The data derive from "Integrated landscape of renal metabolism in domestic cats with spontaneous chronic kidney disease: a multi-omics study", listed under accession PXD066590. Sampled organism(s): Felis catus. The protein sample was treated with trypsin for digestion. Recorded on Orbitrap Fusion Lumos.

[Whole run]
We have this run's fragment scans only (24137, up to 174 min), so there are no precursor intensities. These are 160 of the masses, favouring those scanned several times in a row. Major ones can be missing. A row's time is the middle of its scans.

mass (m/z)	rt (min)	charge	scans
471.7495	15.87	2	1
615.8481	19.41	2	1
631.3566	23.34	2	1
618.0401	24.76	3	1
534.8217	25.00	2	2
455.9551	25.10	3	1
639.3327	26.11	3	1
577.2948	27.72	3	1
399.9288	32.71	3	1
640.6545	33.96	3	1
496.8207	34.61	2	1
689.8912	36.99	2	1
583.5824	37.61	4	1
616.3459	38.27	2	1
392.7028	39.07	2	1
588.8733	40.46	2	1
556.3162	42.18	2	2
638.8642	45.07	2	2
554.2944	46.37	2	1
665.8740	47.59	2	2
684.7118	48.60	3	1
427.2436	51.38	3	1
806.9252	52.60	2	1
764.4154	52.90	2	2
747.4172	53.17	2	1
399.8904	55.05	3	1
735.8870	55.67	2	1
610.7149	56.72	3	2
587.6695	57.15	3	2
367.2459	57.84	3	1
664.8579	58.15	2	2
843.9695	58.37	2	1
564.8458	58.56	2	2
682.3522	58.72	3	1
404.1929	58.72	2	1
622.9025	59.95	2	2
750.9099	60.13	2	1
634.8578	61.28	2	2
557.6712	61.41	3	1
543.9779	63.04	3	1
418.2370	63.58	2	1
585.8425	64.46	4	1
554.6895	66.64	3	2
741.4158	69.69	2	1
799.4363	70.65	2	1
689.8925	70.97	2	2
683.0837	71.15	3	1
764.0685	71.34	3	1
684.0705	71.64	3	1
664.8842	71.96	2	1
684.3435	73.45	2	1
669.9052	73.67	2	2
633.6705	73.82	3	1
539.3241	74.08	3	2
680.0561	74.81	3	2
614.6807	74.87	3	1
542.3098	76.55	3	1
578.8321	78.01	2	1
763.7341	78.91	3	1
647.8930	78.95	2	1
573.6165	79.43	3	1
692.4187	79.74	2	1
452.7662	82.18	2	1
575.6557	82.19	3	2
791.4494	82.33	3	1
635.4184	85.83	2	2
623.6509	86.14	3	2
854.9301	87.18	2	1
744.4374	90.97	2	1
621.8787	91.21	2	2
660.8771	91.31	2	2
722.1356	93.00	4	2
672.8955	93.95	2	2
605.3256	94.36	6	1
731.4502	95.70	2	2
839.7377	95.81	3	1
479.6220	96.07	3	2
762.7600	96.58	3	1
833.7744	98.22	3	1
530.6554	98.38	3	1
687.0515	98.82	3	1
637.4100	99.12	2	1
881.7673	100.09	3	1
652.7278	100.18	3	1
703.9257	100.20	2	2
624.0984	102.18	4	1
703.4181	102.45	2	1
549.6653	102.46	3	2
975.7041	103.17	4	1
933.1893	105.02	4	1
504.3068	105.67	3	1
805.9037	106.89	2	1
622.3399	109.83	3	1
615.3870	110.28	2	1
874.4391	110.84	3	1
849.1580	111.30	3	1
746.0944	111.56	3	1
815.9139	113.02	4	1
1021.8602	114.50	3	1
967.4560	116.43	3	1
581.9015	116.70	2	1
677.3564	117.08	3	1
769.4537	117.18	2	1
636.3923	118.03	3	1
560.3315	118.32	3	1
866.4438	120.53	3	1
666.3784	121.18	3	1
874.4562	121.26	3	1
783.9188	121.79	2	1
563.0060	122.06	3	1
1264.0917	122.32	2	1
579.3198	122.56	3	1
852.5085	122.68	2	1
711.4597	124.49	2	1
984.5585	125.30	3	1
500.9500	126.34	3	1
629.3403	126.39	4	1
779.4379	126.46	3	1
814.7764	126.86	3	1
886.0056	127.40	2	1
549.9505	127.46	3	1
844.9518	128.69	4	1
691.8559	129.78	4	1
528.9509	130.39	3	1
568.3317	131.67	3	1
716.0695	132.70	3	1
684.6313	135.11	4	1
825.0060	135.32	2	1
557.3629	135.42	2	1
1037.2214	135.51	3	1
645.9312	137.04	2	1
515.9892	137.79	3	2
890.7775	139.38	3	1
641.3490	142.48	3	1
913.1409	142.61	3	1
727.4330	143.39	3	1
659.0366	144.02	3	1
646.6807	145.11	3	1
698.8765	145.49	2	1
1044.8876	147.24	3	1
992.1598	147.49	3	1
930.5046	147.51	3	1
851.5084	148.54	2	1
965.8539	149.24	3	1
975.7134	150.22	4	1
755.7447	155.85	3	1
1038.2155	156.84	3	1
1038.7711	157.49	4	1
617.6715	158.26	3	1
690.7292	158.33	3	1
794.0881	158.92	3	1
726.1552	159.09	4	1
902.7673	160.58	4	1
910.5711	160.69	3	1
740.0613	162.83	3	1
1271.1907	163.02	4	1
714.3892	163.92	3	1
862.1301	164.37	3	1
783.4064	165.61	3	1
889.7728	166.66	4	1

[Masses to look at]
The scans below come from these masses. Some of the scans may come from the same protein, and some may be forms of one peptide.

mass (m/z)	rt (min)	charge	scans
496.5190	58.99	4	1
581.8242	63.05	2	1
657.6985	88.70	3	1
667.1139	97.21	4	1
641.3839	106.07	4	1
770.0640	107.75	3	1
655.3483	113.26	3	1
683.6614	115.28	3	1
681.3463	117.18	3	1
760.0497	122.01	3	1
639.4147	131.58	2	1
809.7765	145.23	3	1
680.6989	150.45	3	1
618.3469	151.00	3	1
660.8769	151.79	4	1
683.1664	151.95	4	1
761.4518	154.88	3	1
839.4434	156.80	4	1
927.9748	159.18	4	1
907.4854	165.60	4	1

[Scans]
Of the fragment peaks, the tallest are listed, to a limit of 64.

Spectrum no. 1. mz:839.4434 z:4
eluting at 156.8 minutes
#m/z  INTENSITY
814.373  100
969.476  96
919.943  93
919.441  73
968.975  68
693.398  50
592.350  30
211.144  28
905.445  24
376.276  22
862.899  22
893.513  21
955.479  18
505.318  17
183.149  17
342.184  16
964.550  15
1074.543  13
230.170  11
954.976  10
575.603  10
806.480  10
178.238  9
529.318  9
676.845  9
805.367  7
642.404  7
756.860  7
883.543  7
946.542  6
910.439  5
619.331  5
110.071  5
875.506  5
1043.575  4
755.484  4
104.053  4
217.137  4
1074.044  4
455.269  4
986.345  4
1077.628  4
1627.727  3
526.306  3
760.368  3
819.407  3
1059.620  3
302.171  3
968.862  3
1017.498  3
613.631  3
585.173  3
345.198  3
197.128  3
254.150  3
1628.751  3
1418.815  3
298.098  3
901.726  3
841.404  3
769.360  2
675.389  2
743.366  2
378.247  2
Fragment ions:
376.276  y1 +K[TMT6plex]
505.318  y2 +E
592.350  y3 +S
693.398  y4 +T
806.480  y5 +L
893.513  y6 +S
964.550  y7 +A
1077.628  y8 +I
1418.815  y11 +PLM
345.198  b1 +[TMT6plex]-D
529.318  b3 +IA
642.404  b4 +I
755.484  b5 +L
883.543  b6 +Q
1043.575  b7 +C[Carbamidomethyl]
619.331  b9++ +HG
676.845  b10++ +D
756.860  b11++ +C[Carbamidomethyl]
1627.727  b12 +D
814.373  b12++
862.899  b13++ +P
919.441  b14++ +L
968.975  b15++ +V
1017.498  b16++ +P
1074.044  b17++ +L
675.389  y4-H2O
875.506  y6-H2O
946.542  y7-H2O
1059.620  y8-H2O
805.367  b12-H2O++
910.439  b14-H2O++
183.149  internal-PL-CO
197.128  internal-VP
211.144  internal-PL
298.098  internal-C[Carbamidomethyl]H
302.171  internal-SLT
342.184  internal-PLM
455.269  internal-PLMI
526.306  internal-PLMIA
104.053  imm(M)
110.071  imm(H)
230.170  cleaved tag
919.943  b14++ M+1
969.476  b15++ M+1
Peptide call: [TMT6plex]-DIAILQC[Carbamidomethyl]HGDC[Carbamidomethyl]DPLVPLMIASLTSEK[TMT6plex] 0.99
Source protein: Acyl-protein thioesterase 1 (PCBP3, A0ABI7Y4P1)

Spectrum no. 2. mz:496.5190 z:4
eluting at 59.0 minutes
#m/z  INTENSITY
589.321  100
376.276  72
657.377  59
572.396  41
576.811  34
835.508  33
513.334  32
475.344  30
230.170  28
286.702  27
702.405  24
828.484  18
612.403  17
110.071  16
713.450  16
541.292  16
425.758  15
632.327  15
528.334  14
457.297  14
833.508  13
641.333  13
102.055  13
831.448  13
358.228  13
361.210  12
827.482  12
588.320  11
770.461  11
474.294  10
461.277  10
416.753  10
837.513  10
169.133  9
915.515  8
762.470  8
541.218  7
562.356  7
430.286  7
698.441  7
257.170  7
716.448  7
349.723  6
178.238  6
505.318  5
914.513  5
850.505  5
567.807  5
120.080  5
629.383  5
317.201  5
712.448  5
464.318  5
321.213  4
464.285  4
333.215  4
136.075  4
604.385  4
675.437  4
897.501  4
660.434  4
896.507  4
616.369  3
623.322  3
Fragment ions:
376.276  y1 +K[TMT6plex]
513.334  y2 +H
257.170  y2++
612.403  y3 +V
713.450  y4 +T
850.505  y5 +H
425.758  y5++
461.277  y6++ +A
541.292  y7++ +C[Carbamidomethyl]
576.811  y8++ +A
641.333  y9++ +E
361.210  b1 +[TMT6plex]-M
474.294  b2 +I
589.321  b3 +D
702.405  b4 +I
831.448  b5 +E
416.753  y5-H2O++
567.807  y8-H2O++
632.327  y9-H2O++
333.215  a1
102.055  imm(E)
110.071  imm(H)
230.170  cleaved tag
Peptide call: [TMT6plex]-MIDIEAC[Carbamidomethyl]AHTVHK[TMT6plex] 0.99
Source protein: Cystathionine gamma-lyase (CTH, A0ABI7Y2U1)

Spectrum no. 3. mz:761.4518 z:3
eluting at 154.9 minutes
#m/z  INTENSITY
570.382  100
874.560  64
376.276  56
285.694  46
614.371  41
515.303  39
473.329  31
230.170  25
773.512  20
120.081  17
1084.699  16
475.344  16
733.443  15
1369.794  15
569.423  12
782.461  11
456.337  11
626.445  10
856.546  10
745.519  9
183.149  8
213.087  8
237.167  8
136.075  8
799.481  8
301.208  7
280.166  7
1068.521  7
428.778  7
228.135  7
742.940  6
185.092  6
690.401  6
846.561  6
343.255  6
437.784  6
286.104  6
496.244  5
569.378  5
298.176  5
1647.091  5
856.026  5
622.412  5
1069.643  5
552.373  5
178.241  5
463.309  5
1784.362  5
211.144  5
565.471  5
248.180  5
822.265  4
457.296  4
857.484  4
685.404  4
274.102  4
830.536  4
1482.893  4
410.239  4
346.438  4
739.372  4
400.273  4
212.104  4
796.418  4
Fragment ions:
376.276  y1 +K[TMT6plex]
473.329  y2 +P
237.167  y2++
570.382  y3 +P
285.694  y3++
685.404  y4 +D
782.461  y5 +P
343.255  b1 +[TMT6plex]-L
456.337  b2 +L
569.423  b3 +L
626.445  b4 +G
773.512  b5 +F
874.560  b6 +T
1084.699  b8 +PL
552.373  y3-H2O
856.546  b6-H2O
1369.794  b11-H2O
745.519  a5
846.561  a6
183.149  internal-PL-CO
185.092  internal-PD-CO
211.144  internal-PL
213.087  internal-PD
280.166  internal-PLS-H2O
298.176  internal-PLS
120.081  imm(F)
230.170  cleaved tag
Peptide call: [TMT6plex]-LLLGFTPLSESIPDPPK[TMT6plex] 0.99
Source protein: Fatty acid hydroxylase domain-containing protein (FAXDC2, A0ABI7X008)

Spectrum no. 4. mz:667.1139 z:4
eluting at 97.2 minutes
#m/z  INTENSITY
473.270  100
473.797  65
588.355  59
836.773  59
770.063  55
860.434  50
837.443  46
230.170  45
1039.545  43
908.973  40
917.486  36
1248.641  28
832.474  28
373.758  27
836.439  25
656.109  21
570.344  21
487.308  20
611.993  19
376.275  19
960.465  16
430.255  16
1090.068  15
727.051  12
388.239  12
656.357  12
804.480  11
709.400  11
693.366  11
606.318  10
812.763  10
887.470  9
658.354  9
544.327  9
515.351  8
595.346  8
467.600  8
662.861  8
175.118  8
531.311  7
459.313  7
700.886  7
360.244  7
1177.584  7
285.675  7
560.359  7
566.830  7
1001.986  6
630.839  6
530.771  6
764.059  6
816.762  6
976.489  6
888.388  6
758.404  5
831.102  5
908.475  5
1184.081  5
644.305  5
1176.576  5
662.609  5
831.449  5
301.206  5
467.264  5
Fragment ions:
376.275  y1 +K[TMT6plex]
373.758  y4++ +TLR
473.797  y6++ +AE
531.311  y7++ +D
566.830  y8++ +A
430.255  y9+++ +R
709.400  y10++ +E
473.270  y10+++
917.486  y14++
611.993  y14+++
1039.545  y16++ +PF
693.366  y16+++
1090.068  y17++ +T
727.051  y17+++
388.239  b2 +[TMT6plex]-GT
487.308  b3 +V
588.355  b4 +T
832.474  b6 +PF
1248.641  b10
860.434  b14++
960.465  b16++ +AE
764.059  b19+++ +TLR
515.351  y2-NH3
700.886  y10-NH3++
831.449  y12-H2O++
908.475  y14-H2O++
908.973  y14-NH3++
570.344  b4-H2O
1001.986  b17-H2O++
360.244  a2
459.313  a3
560.359  a4
804.480  a6
662.609  precursor-H2O++++
662.861  precursor-NH3++++
230.170  cleaved tag
Peptide call: [TMT6plex]-GTVTPFPGFDERADAETLRK[TMT6plex] 0.99
Source protein: Annexin (ANXA5, A0ABI7XV86)

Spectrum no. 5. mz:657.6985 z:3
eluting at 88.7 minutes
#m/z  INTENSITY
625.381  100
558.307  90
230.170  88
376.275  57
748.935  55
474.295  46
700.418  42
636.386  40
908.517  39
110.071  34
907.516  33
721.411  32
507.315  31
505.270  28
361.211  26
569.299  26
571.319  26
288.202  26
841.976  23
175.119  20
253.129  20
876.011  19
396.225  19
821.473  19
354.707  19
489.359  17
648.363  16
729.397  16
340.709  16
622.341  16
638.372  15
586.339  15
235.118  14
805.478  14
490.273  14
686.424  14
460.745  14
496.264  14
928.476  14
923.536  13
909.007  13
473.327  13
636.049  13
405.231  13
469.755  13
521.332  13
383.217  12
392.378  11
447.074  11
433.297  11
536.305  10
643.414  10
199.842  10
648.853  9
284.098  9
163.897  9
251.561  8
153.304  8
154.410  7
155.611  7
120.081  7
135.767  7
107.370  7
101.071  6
Fragment ions:
376.275  y1 +K[TMT6plex]
507.315  y2 +M
622.341  y3 +D
721.411  y4 +V
361.211  y4++
474.295  b2 +[TMT6plex]-IM
354.707  b4++ +PH
405.231  b5++ +T
469.755  b6++ +E
505.270  b7++ +A
569.299  b8++ +Q
396.225  b5-H2O++
460.745  b6-H2O++
496.264  b7-H2O++
101.071  imm(Q)
110.071  imm(H)
230.170  cleaved tag
Peptide call: [TMT6plex]-IMPHTEAQIVDMK[TMT6plex] 0.98
Source protein: Medium-chain acyl-CoA ligase ACSF2, mitochondrial (ACSF2, A0ABI8ACU1)

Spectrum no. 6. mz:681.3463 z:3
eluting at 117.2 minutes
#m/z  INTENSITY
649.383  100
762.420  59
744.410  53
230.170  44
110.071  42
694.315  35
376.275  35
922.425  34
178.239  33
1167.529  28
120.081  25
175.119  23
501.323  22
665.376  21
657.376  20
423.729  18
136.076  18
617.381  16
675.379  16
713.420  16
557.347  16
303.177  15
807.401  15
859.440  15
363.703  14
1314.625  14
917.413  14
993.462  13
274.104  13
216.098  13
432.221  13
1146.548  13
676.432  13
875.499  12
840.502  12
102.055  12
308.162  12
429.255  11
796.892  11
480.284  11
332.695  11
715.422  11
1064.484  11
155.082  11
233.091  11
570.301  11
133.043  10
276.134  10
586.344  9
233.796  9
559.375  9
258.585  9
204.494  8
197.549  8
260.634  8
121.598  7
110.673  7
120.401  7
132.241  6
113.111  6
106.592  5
Fragment ions:
175.119  y1 +R
303.177  y2 +Q
432.221  y3 +E
694.315  y5 +FD
807.401  y6 +L
922.425  y7 +D
993.462  y8 +A
1167.529  y10 +SS
501.323  b3 +[TMT6plex]-LSA
762.420  b6 +SSS
875.499  b7 +I
657.376  b5-H2O
744.410  b6-H2O
274.104  internal-SAD
102.055  imm(E)
120.081  imm(F)
230.170  cleaved tag
Peptide call: [TMT6plex]-LSASSSISSADLFDEQR 0.99
Source protein: ADP-ribosylation factor GTPase-activating protein 3 (ARFGAP3, A0ABI7Y6S8)

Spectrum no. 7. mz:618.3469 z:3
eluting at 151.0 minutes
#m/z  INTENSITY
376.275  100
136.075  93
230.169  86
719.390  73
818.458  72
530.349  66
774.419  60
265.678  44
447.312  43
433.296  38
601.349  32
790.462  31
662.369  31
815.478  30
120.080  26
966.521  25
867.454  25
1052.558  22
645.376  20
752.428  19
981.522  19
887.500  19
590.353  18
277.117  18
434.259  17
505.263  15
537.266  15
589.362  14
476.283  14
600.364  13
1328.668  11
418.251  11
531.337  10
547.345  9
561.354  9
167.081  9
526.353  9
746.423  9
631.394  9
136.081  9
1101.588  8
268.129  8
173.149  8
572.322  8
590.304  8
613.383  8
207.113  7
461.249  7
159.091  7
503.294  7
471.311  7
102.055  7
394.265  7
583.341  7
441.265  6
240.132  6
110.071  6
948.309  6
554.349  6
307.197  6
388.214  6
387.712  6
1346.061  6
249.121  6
Fragment ions:
476.283  y4
589.362  y5 +I
752.428  y6 +Y
867.454  y7 +D
966.521  y8 +V
418.251  b2 +[TMT6plex]-ST
531.337  b3 +L
645.376  b4 +N
774.419  b5 +E
887.500  b6 +L
1101.588  b8 +VD
746.423  a5
102.055  imm(E)
136.075  imm(Y)
230.169  cleaved tag
Peptide call: [TMT6plex]-STLNELVDYITISR 0.99
Source protein: Serine/threonine-protein phosphatase 2A 56 kDa regulatory subunit (PPP2R5E, A0ABI7ZHD1)

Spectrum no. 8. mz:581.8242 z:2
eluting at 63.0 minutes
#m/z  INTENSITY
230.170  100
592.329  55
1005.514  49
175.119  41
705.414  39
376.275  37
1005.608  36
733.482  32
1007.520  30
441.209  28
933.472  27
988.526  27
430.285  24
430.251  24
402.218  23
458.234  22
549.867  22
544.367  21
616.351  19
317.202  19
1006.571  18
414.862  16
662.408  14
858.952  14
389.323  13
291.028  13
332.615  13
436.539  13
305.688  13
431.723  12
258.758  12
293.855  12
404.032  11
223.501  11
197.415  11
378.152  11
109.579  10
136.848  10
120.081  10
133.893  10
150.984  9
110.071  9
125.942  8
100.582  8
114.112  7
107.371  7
Fragment ions:
175.119  y1 +R
458.234  y4 +PGE
317.202  b1 +[TMT6plex]-S
592.329  b3 +FQ
705.414  b4 +L
988.526  b7 +PGE
441.209  y4-NH3
120.081  imm(F)
230.170  cleaved tag
Peptide call: [TMT6plex]-SFQLPGER 0.90
Source protein: Nidogen 1 (NID1, A0ABI7YTU5)

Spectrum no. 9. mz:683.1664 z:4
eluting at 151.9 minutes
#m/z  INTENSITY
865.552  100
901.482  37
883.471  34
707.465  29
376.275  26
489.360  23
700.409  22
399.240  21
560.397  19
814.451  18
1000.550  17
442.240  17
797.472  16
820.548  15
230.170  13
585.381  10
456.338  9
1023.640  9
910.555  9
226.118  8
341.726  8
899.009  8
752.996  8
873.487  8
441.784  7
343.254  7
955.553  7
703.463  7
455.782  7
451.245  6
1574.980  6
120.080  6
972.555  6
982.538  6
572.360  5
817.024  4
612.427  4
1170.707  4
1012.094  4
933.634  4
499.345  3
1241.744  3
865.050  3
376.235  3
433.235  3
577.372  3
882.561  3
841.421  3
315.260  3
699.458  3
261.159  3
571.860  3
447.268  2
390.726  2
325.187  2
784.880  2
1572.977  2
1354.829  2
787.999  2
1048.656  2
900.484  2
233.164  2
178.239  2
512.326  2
Fragment ions:
376.275  y1 +K[TMT6plex]
489.360  y2 +I
560.397  y3 +A
707.465  y4 +F
820.548  y5 +I
933.634  y6 +I
1048.656  y7 +D
703.463  y8++ +K[TMT6plex]
752.996  y9++ +V
817.024  y10++ +Q
865.552  y11++ +P
577.372  y11+++
343.254  b1 +[TMT6plex]-I
456.338  b2 +L
585.381  b3 +E
700.409  b4 +D
814.451  b5 +N
901.482  b6 +S
1000.550  b7 +V
899.009  b12++
955.553  b13++ +I
1012.094  b14++ +I
883.471  b6-H2O
982.538  b7-H2O
315.260  a1
873.487  a6
972.555  a7
910.555  precursor+++
226.118  internal-PQ
233.164  internal-IF-CO
261.159  internal-IF
325.187  internal-VPQ
572.360  internal-VK[TMT6plex]D
699.458  internal-K[TMT6plex]DII
797.472  internal-PQVK[TMT6plex]D
120.080  imm(F)
230.170  cleaved tag
Peptide call: [TMT6plex]-ILEDNSVPQVK[TMT6plex]DIIFAIK[TMT6plex] 0.99
Source protein: Pyruvate dehydrogenase E1 component subunit beta (PDHB, A0ABI7YSZ8)

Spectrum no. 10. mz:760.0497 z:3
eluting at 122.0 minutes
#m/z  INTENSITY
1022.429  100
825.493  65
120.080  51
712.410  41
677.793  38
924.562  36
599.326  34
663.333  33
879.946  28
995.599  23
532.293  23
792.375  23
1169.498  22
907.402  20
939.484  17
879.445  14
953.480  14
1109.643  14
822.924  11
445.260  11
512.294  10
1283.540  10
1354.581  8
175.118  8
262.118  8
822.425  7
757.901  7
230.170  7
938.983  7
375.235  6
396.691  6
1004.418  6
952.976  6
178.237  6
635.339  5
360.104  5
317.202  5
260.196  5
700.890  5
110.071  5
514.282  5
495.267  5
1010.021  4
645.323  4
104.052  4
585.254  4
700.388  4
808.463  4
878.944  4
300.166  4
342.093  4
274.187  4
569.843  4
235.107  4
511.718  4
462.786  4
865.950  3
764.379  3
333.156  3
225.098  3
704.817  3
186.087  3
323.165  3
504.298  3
Fragment ions:
175.118  y1 +R
274.187  y2 +V
375.235  y3 +T
512.294  y4 +H
599.326  y5 +S
300.166  y5++
712.410  y6 +L
825.493  y7 +L
924.562  y8 +V
462.786  y8++
995.599  y9 +A
1109.643  y10 +N
317.202  b1 +[TMT6plex]-S
445.260  b2 +Q
532.293  b3 +S
663.333  b4 +M
792.375  b5 +E
907.402  b6 +D
1022.429  b7 +D
1169.498  b8 +F
1283.540  b9 +N
1354.581  b10 +A
495.267  y4-NH3
808.463  y7-NH3
514.282  b3-H2O
645.323  b4-H2O
1004.418  b7-H2O
504.298  a3
635.339  a4
764.379  a5
186.087  internal-NA
225.098  internal-SH
262.118  internal-FN
333.156  internal-FNA
342.093  internal-EDD-H2O
360.104  internal-EDD
104.052  imm(M)
110.071  imm(H)
120.080  imm(F)
230.170  cleaved tag
Peptide call: [TMT6plex]-SQSMEDDFNAVLLSHTVR 0.99
Source protein: Secreted phosphoprotein 1 (SPP1, A0ABI7YLQ3)

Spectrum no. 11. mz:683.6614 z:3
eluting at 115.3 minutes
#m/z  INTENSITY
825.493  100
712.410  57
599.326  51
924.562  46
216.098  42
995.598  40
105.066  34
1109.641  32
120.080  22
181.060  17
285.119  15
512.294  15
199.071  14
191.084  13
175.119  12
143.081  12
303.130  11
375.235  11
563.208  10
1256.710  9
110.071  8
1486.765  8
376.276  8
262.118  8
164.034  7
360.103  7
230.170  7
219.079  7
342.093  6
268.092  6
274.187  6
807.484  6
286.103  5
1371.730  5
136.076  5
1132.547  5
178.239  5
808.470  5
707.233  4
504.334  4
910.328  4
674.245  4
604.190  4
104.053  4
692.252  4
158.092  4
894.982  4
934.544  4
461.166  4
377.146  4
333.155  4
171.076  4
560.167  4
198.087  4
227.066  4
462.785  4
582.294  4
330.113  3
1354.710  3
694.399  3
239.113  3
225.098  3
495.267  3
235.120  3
Compared with scan 10, the neutral mass is about 229.16 Da lighter. Shared peaks include that scan's y4, y5, y6, y7, y8, y8++, y9 and y10. Moved by the same mass: scan 10's b2 to 216.098, b3 to 303.130, b5 to 563.208.
Fragment ions:
175.119  y1 +R
274.187  y2 +V
375.235  y3 +T
512.294  y4 +H
599.326  y5 +S
712.410  y6 +L
825.493  y7 +L
924.562  y8 +V
462.785  y8++
995.598  y9 +A
1109.641  y10 +N
1256.710  y11 +F
1371.730  y12 +D
1486.765  y13 +D
216.098  b2 +SQ
303.130  b3 +S
563.208  b5 +ME
158.092  y1-NH3
495.267  y4-NH3
582.294  y5-NH3
694.399  y6-H2O
807.484  y7-H2O
808.470  y7-NH3
1354.710  y12-NH3
198.087  b2-H2O
199.071  b2-NH3
285.119  b3-H2O
286.103  b3-NH3
191.084  internal-SM-CO
219.079  internal-SM
225.098  internal-SH
239.113  internal-HT
262.118  internal-FN
333.155  internal-FNA
342.093  internal-EDD-H2O
360.103  internal-EDD
377.146  internal-DFN
104.053  imm(M)
110.071  imm(H)
120.080  imm(F)
Peptide call: SQSMEDDFNAVLLSHTVR 0.99
Source protein: Secreted phosphoprotein 1 (SPP1, A0ABI7YLQ3)

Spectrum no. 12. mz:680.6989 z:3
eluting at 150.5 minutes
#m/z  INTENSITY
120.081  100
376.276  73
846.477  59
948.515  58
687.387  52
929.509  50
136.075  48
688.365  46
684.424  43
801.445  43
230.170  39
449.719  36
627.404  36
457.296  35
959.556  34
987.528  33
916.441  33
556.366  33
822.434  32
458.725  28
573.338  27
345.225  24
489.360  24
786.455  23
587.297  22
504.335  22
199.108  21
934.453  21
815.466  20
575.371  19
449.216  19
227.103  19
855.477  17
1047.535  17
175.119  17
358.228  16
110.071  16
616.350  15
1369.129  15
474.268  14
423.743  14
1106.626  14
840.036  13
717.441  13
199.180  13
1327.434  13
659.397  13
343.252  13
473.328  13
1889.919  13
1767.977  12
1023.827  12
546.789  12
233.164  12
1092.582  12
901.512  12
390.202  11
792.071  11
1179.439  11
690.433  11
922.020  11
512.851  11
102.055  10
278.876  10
Fragment ions:
175.119  y1 +R
345.225  y3 +IG
474.268  y4 +E
573.338  y5 +V
688.365  y6 +D
801.445  y7 +L
948.515  y8 +F
358.228  b1 +[TMT6plex]-Q
457.296  b2 +V
556.366  b3 +V
627.404  b4 +A
684.424  b5 +G
815.466  b6 +M
929.509  b7 +N
1092.582  b8 +Y
901.512  a7
102.055  imm(E)
120.081  imm(F)
136.075  imm(Y)
230.170  cleaved tag
Peptide call: [TMT6plex]-QVVAGMNYFLDVEIGR 0.99
Source protein: Cystatin C (CST3, D5MTH1)

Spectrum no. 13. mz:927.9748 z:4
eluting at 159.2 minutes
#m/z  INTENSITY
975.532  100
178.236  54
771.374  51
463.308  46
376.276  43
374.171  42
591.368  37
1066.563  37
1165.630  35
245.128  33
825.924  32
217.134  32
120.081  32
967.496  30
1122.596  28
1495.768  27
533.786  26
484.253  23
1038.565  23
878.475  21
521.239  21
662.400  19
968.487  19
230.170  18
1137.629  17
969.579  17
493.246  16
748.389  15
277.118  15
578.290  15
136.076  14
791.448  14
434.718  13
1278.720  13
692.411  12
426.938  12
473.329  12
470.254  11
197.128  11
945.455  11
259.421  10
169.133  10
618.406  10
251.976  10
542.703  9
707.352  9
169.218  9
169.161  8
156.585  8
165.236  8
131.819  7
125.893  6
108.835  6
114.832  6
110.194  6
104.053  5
Fragment ions:
376.276  y1 +K[TMT6plex]
463.308  y2 +S
591.368  y3 +Q
662.400  y4 +A
791.448  y5 +E
878.475  y6 +S
975.532  y7 +P
1122.596  y8 +F
1495.768  y11 +PFE
748.389  y11++
771.374  b7
434.718  b8++ +P
967.496  b9 +V
484.253  b9++
1066.563  b10 +V
533.786  b10++
1165.630  b11 +V
1278.720  b12 +L
825.924  b15++ +ENE
1038.565  a10
169.133  internal-PV-CO
197.128  internal-PV
217.134  internal-PF-CO
245.128  internal-PF
277.118  internal-FE
374.171  internal-PFE
521.239  internal-PFEF
104.053  imm(M)
120.081  imm(F)
136.076  imm(Y)
230.170  cleaved tag
Peptide call: SAIRDNNPVVVLENELMYGVPFEFPSEAQSK[TMT6plex] 0.99
Source protein: Pyruvate dehydrogenase E1 component subunit beta (PDHB, A0ABI7YSZ8)

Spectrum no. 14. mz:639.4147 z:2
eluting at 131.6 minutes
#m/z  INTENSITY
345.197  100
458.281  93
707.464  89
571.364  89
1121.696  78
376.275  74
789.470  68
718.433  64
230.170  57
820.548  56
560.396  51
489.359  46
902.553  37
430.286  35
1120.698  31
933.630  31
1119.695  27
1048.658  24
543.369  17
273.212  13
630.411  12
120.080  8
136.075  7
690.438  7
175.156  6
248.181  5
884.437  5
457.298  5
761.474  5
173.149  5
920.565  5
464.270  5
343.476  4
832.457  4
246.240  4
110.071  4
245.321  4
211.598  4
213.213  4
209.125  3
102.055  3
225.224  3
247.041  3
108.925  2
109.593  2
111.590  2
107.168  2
Relative to scan 9, this peptide measures about 1451.82 Da lighter. Shared peaks include scan 9's y1, y2, y3, y4, y5 and y6.
Fragment ions:
376.275  y1 +K[TMT6plex]
489.359  y2 +I
560.396  y3 +A
707.464  y4 +F
820.548  y5 +I
933.630  y6 +I
345.197  b1 +[TMT6plex]-D
458.281  b2 +I
571.364  b3 +I
718.433  b4 +F
789.470  b5 +A
902.553  b6 +I
690.438  y4-NH3
430.286  a2
543.369  a3
761.474  a5
630.411  precursor-H2O++
120.080  imm(F)
230.170  cleaved tag
Peptide call: [TMT6plex]-DIIFAIK[TMT6plex] 0.98
Source protein: Pyruvate dehydrogenase E1 component subunit beta (PDHB, A0ABI7YSZ8)

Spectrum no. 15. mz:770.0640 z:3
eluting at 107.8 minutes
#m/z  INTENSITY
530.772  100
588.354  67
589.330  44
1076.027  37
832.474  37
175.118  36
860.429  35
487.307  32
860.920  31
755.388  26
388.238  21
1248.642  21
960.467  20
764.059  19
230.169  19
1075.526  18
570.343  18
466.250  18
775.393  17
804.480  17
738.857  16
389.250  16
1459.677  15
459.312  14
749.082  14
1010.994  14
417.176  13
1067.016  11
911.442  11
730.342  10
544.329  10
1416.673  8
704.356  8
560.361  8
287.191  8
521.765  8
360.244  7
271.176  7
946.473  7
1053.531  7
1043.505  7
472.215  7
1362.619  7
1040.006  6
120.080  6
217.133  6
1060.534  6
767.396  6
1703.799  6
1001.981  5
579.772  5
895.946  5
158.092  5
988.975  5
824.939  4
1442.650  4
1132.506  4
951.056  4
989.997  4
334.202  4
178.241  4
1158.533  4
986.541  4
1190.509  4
Relative to scan 4, this peptide measures about 357.26 Da lighter. Recurring here: scan 4's b2, b3, b4, b6, b10, b14++ and b16++. Shifted by that mass, divided by the ion's charge: that scan's y10++ to 530.772 (y9++ here), y14++ to 738.857 (y13++ here), y16++ to 860.920 (y15++ here), y17++ to 911.442 (y16++ here).
Fragment ions:
175.118  y1 +R
389.250  y3 +TL
589.330  y5 +AE
704.356  y6 +D
775.393  y7 +A
466.250  y8++ +R
1060.534  y9 +E
530.772  y9++
738.857  y13++
860.920  y15++ +PF
911.442  y16++ +T
287.191  b1 +[TMT6plex]-G
388.238  b2 +T
487.307  b3 +V
588.354  b4 +T
832.474  b6 +PF
986.541  b8 +PG
1248.642  b10 +FD
767.396  b12++ +ER
860.429  b14++ +AD
895.946  b15++ +A
960.467  b16++ +E
1010.994  b17++ +T
158.092  y1-NH3
271.176  y2-NH3
1043.505  y9-NH3
521.765  y9-H2O++
1158.533  y10-NH3
579.772  y10-NH3++
1362.619  y12-NH3
1459.677  y13-NH3
730.342  y13-NH3++
1703.799  y15-NH3
570.343  b4-H2O
1001.981  b17-H2O++
360.244  a2
459.312  a3
560.361  a4
804.480  a6
764.059  precursor-H2O+++
417.176  internal-PGFD
472.215  internal-DERA
120.080  imm(F)
230.169  cleaved tag
Peptide call: [TMT6plex]-GTVTPFPGFDERADAETLR 0.99
Source protein: Annexin (ANXA5, A0ABI7XV86)

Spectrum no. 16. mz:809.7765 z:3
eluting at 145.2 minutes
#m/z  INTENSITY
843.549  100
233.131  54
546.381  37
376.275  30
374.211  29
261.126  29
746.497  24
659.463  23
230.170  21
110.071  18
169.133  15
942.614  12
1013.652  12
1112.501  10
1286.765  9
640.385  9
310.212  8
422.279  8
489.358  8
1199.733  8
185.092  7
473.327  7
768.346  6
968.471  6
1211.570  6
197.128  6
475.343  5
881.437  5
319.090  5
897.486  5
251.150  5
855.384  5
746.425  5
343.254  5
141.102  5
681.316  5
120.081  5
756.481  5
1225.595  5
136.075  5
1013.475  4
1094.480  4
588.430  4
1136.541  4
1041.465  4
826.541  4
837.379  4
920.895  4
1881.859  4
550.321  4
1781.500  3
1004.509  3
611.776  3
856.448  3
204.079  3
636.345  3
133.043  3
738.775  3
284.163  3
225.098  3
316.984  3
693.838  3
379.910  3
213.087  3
Fragment ions:
376.275  y1 +K[TMT6plex]
489.358  y2 +L
546.381  y3 +G
659.463  y4 +L
746.497  y5 +S
843.549  y6 +P
422.279  y6++
942.614  y7 +V
1013.652  y8 +A
1199.733  y9 +W
1286.765  y10 +S
261.126  b2 +M[Oxidation]L
374.211  b3 +I
197.128  b2-CH4SO
310.212  b3-CH4SO
233.131  a2
185.092  internal-PS
225.098  internal-HS
251.150  internal-LH
110.071  imm(H)
230.170  cleaved tag
Peptide call: M[Oxidation]LISSEDVLHSWAVPSLGLK[TMT6plex] 0.99
Source protein: Cytochrome c oxidase subunit 2 (MT-CO2, P48890)

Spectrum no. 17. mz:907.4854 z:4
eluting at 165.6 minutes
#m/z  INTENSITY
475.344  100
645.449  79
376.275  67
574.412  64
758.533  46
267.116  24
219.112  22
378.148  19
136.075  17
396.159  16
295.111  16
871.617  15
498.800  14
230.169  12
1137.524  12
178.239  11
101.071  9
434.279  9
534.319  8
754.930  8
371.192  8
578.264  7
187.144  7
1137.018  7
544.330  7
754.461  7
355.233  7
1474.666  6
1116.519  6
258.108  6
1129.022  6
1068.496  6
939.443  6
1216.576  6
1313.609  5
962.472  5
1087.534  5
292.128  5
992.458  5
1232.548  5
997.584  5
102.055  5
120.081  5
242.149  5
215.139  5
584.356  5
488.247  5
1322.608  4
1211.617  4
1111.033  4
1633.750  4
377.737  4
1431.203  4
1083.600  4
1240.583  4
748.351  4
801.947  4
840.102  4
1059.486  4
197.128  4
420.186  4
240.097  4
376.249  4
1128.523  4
Fragment ions:
376.275  y1 +K[TMT6plex]
475.344  y2 +V
574.412  y3 +V
645.449  y4 +A
758.533  y5 +L
871.617  y6 +L
295.111  b2 +YM
396.159  b3 +T
1137.018  b20++
378.148  b3-H2O
578.264  b5-H2O
1313.609  b23-NH3++
267.116  a2
187.144  internal-TI-CO
197.128  internal-TI-H2O
215.139  internal-TI
240.097  internal-EQ-H2O
242.149  internal-QI
258.108  internal-EQ
292.128  internal-SGF
355.233  internal-QLL
371.192  internal-QIE
420.186  internal-SGFQ
101.071  imm(Q)
102.055  imm(E)
120.081  imm(F)
136.075  imm(Y)
230.169  cleaved tag
1137.524  b20++ M+1
Peptide call: YMTISGFQIEETIDRETSGNLEQLLLAVVK[TMT6plex] 0.90
Source protein: Annexin (ANXA5, A0ABI7XV86)

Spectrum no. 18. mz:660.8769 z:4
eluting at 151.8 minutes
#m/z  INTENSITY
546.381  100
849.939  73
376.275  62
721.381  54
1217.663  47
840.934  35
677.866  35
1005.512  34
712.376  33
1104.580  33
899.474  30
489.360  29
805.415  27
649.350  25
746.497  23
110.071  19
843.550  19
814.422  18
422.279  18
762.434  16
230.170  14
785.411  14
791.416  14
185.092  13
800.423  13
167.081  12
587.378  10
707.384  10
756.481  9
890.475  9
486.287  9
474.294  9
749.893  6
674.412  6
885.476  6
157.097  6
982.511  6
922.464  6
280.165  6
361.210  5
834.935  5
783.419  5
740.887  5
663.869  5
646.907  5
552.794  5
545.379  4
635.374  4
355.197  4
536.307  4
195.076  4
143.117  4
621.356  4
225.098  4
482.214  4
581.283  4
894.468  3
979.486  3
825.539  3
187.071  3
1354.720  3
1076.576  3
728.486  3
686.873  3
Against scan 16, this peptide measures about 213.17 Da heavier. The peaks in common include scan 16's y1, y2, y3, y5, y6 and y6++. Moved by the same mass: scan 16's b2 to 474.294, b3 to 587.378.
Fragment ions:
376.275  y1 +K[TMT6plex]
489.360  y2 +L
546.381  y3 +G
746.497  y5 +SL
843.550  y6 +P
422.279  y6++
361.210  b1 +[TMT6plex]-M
474.294  b2 +L
587.378  b3 +I
674.412  b4 +S
1005.512  b7 +SED
1104.580  b8 +V
1217.663  b9 +L
1354.720  b10 +H
677.866  b10++
721.381  b11++ +S
814.422  b12++ +W
849.939  b13++ +A
899.474  b14++ +V
1076.576  b18++
728.486  y5-H2O
825.539  y6-H2O
635.374  y10-NH3++
712.376  b11-H2O++
805.415  b12-H2O++
840.934  b13-H2O++
982.511  b16-H2O++
157.097  internal-PS-CO
167.081  internal-PS-H2O
185.092  internal-PS
225.098  internal-HS
355.197  internal-AVPS
482.214  internal-HSWA
110.071  imm(H)
230.170  cleaved tag
Peptide call: [TMT6plex]-MLISSEDVLHSWAVPSLGLK[TMT6plex] 0.99
Source protein: Cytochrome c oxidase subunit 2 (MT-CO2, P48890)

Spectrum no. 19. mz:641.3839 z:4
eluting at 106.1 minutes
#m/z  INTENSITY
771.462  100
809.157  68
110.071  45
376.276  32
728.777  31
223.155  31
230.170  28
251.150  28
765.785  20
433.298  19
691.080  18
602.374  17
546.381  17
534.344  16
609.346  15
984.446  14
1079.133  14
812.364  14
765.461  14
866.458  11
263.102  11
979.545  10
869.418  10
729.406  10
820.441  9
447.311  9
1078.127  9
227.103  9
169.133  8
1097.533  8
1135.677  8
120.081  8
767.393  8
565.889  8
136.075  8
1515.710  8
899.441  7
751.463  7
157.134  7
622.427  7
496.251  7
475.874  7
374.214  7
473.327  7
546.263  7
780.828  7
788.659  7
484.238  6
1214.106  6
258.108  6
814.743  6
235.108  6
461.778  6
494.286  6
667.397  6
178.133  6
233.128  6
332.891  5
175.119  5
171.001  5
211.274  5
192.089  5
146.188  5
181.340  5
Fragment ions: none
Peptide call: not identified

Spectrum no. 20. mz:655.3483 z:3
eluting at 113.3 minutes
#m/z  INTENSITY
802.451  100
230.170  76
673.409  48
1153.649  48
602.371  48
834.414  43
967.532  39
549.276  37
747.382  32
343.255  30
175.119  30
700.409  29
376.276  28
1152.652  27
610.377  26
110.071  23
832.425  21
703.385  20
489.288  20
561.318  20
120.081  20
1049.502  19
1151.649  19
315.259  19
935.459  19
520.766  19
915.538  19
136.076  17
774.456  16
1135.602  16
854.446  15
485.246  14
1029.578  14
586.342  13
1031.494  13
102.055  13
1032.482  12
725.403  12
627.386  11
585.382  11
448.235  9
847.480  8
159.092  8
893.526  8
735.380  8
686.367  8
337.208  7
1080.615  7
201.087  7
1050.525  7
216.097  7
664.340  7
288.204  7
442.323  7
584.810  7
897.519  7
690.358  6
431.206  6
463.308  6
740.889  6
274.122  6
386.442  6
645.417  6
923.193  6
Fragment ions:
175.119  y1 +R
288.204  y2 +I
448.235  y3 +C[Carbamidomethyl]
561.318  y4 +L
690.358  y5 +E
747.382  y6 +G
834.414  y7 +S
935.459  y8 +T
1049.502  y9 +N
489.288  b3 +[TMT6plex]-TGT
602.371  b4 +L
673.409  b5 +A
802.451  b6 +E
915.538  b7 +L
1029.578  b8 +N
431.206  y3-NH3
1031.494  y9-H2O
1032.482  y9-NH3
897.519  b7-H2O
645.417  a5
774.456  a6
102.055  imm(E)
230.170  cleaved tag
Peptide call: [TMT6plex]-TGTLAELNTSGELC[Carbamidomethyl]IR 0.99
Source protein: Medium-chain acyl-CoA ligase ACSF2, mitochondrial (ACSF2, A0ABI8ACU1)

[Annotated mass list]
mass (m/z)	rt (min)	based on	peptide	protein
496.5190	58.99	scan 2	[TMT6plex]-MIDIEAC[Carbamidomethyl]AHTVHK[TMT6plex]	CTH
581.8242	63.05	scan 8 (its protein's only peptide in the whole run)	[TMT6plex]-SFQLPGER	NID1 (rests on one peptide)
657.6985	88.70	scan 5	[TMT6plex]-IMPHTEAQIVDMK[TMT6plex]	ACSF2
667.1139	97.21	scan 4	[TMT6plex]-GTVTPFPGFDERADAETLRK[TMT6plex]	ANXA5
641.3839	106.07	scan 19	unassigned	-
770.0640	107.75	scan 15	[TMT6plex]-GTVTPFPGFDERADAETLR	ANXA5
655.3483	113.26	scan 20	[TMT6plex]-TGTLAELNTSGELC[Carbamidomethyl]IR	ACSF2
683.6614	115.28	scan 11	SQSMEDDFNAVLLSHTVR	SPP1
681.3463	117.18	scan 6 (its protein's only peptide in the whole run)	[TMT6plex]-LSASSSISSADLFDEQR	ARFGAP3 (rests on one peptide)
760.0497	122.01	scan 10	[TMT6plex]-SQSMEDDFNAVLLSHTVR	SPP1
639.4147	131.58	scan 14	[TMT6plex]-DIIFAIK[TMT6plex]	PDHB
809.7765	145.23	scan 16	M[Oxidation]LISSEDVLHSWAVPSLGLK[TMT6plex]	MT-CO2
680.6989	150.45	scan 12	[TMT6plex]-QVVAGMNYFLDVEIGR	CST3
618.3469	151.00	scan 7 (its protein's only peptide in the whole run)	[TMT6plex]-STLNELVDYITISR	PPP2R5E (rests on one peptide)
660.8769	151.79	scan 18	[TMT6plex]-MLISSEDVLHSWAVPSLGLK[TMT6plex]	MT-CO2
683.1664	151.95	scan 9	[TMT6plex]-ILEDNSVPQVK[TMT6plex]DIIFAIK[TMT6plex]	PDHB
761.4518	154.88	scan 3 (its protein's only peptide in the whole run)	[TMT6plex]-LLLGFTPLSESIPDPPK[TMT6plex]	FAXDC2 (rests on one peptide)
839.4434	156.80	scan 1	[TMT6plex]-DIAILQC[Carbamidomethyl]HGDC[Carbamidomethyl]DPLVPLMIASLTSEK[TMT6plex]	PCBP3
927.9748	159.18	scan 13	SAIRDNNPVVVLENELMYGVPFEFPSEAQSK[TMT6plex]	PDHB
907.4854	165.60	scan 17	YMTISGFQIEETIDRETSGNLEQLLLAVVK[TMT6plex]	ANXA5

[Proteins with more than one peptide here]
- Scans 4, 15 and 17: 3 peptides of Annexin (ANXA5, A0ABI7XV86). These scans cover residues 9-28 and 215-244 of its 323 residues.
- Scans 5 and 20: 2 peptides of Medium-chain acyl-CoA ligase ACSF2, mitochondrial (ACSF2, A0ABI8ACU1). These scans cover residues 436-464 of its 615 residues.
- Scans 9, 13 and 14: 3 peptides of Pyruvate dehydrogenase E1 component subunit beta (PDHB, A0ABI7YSZ8). These scans cover residues 189-219 and 337-354 of its 359 residues.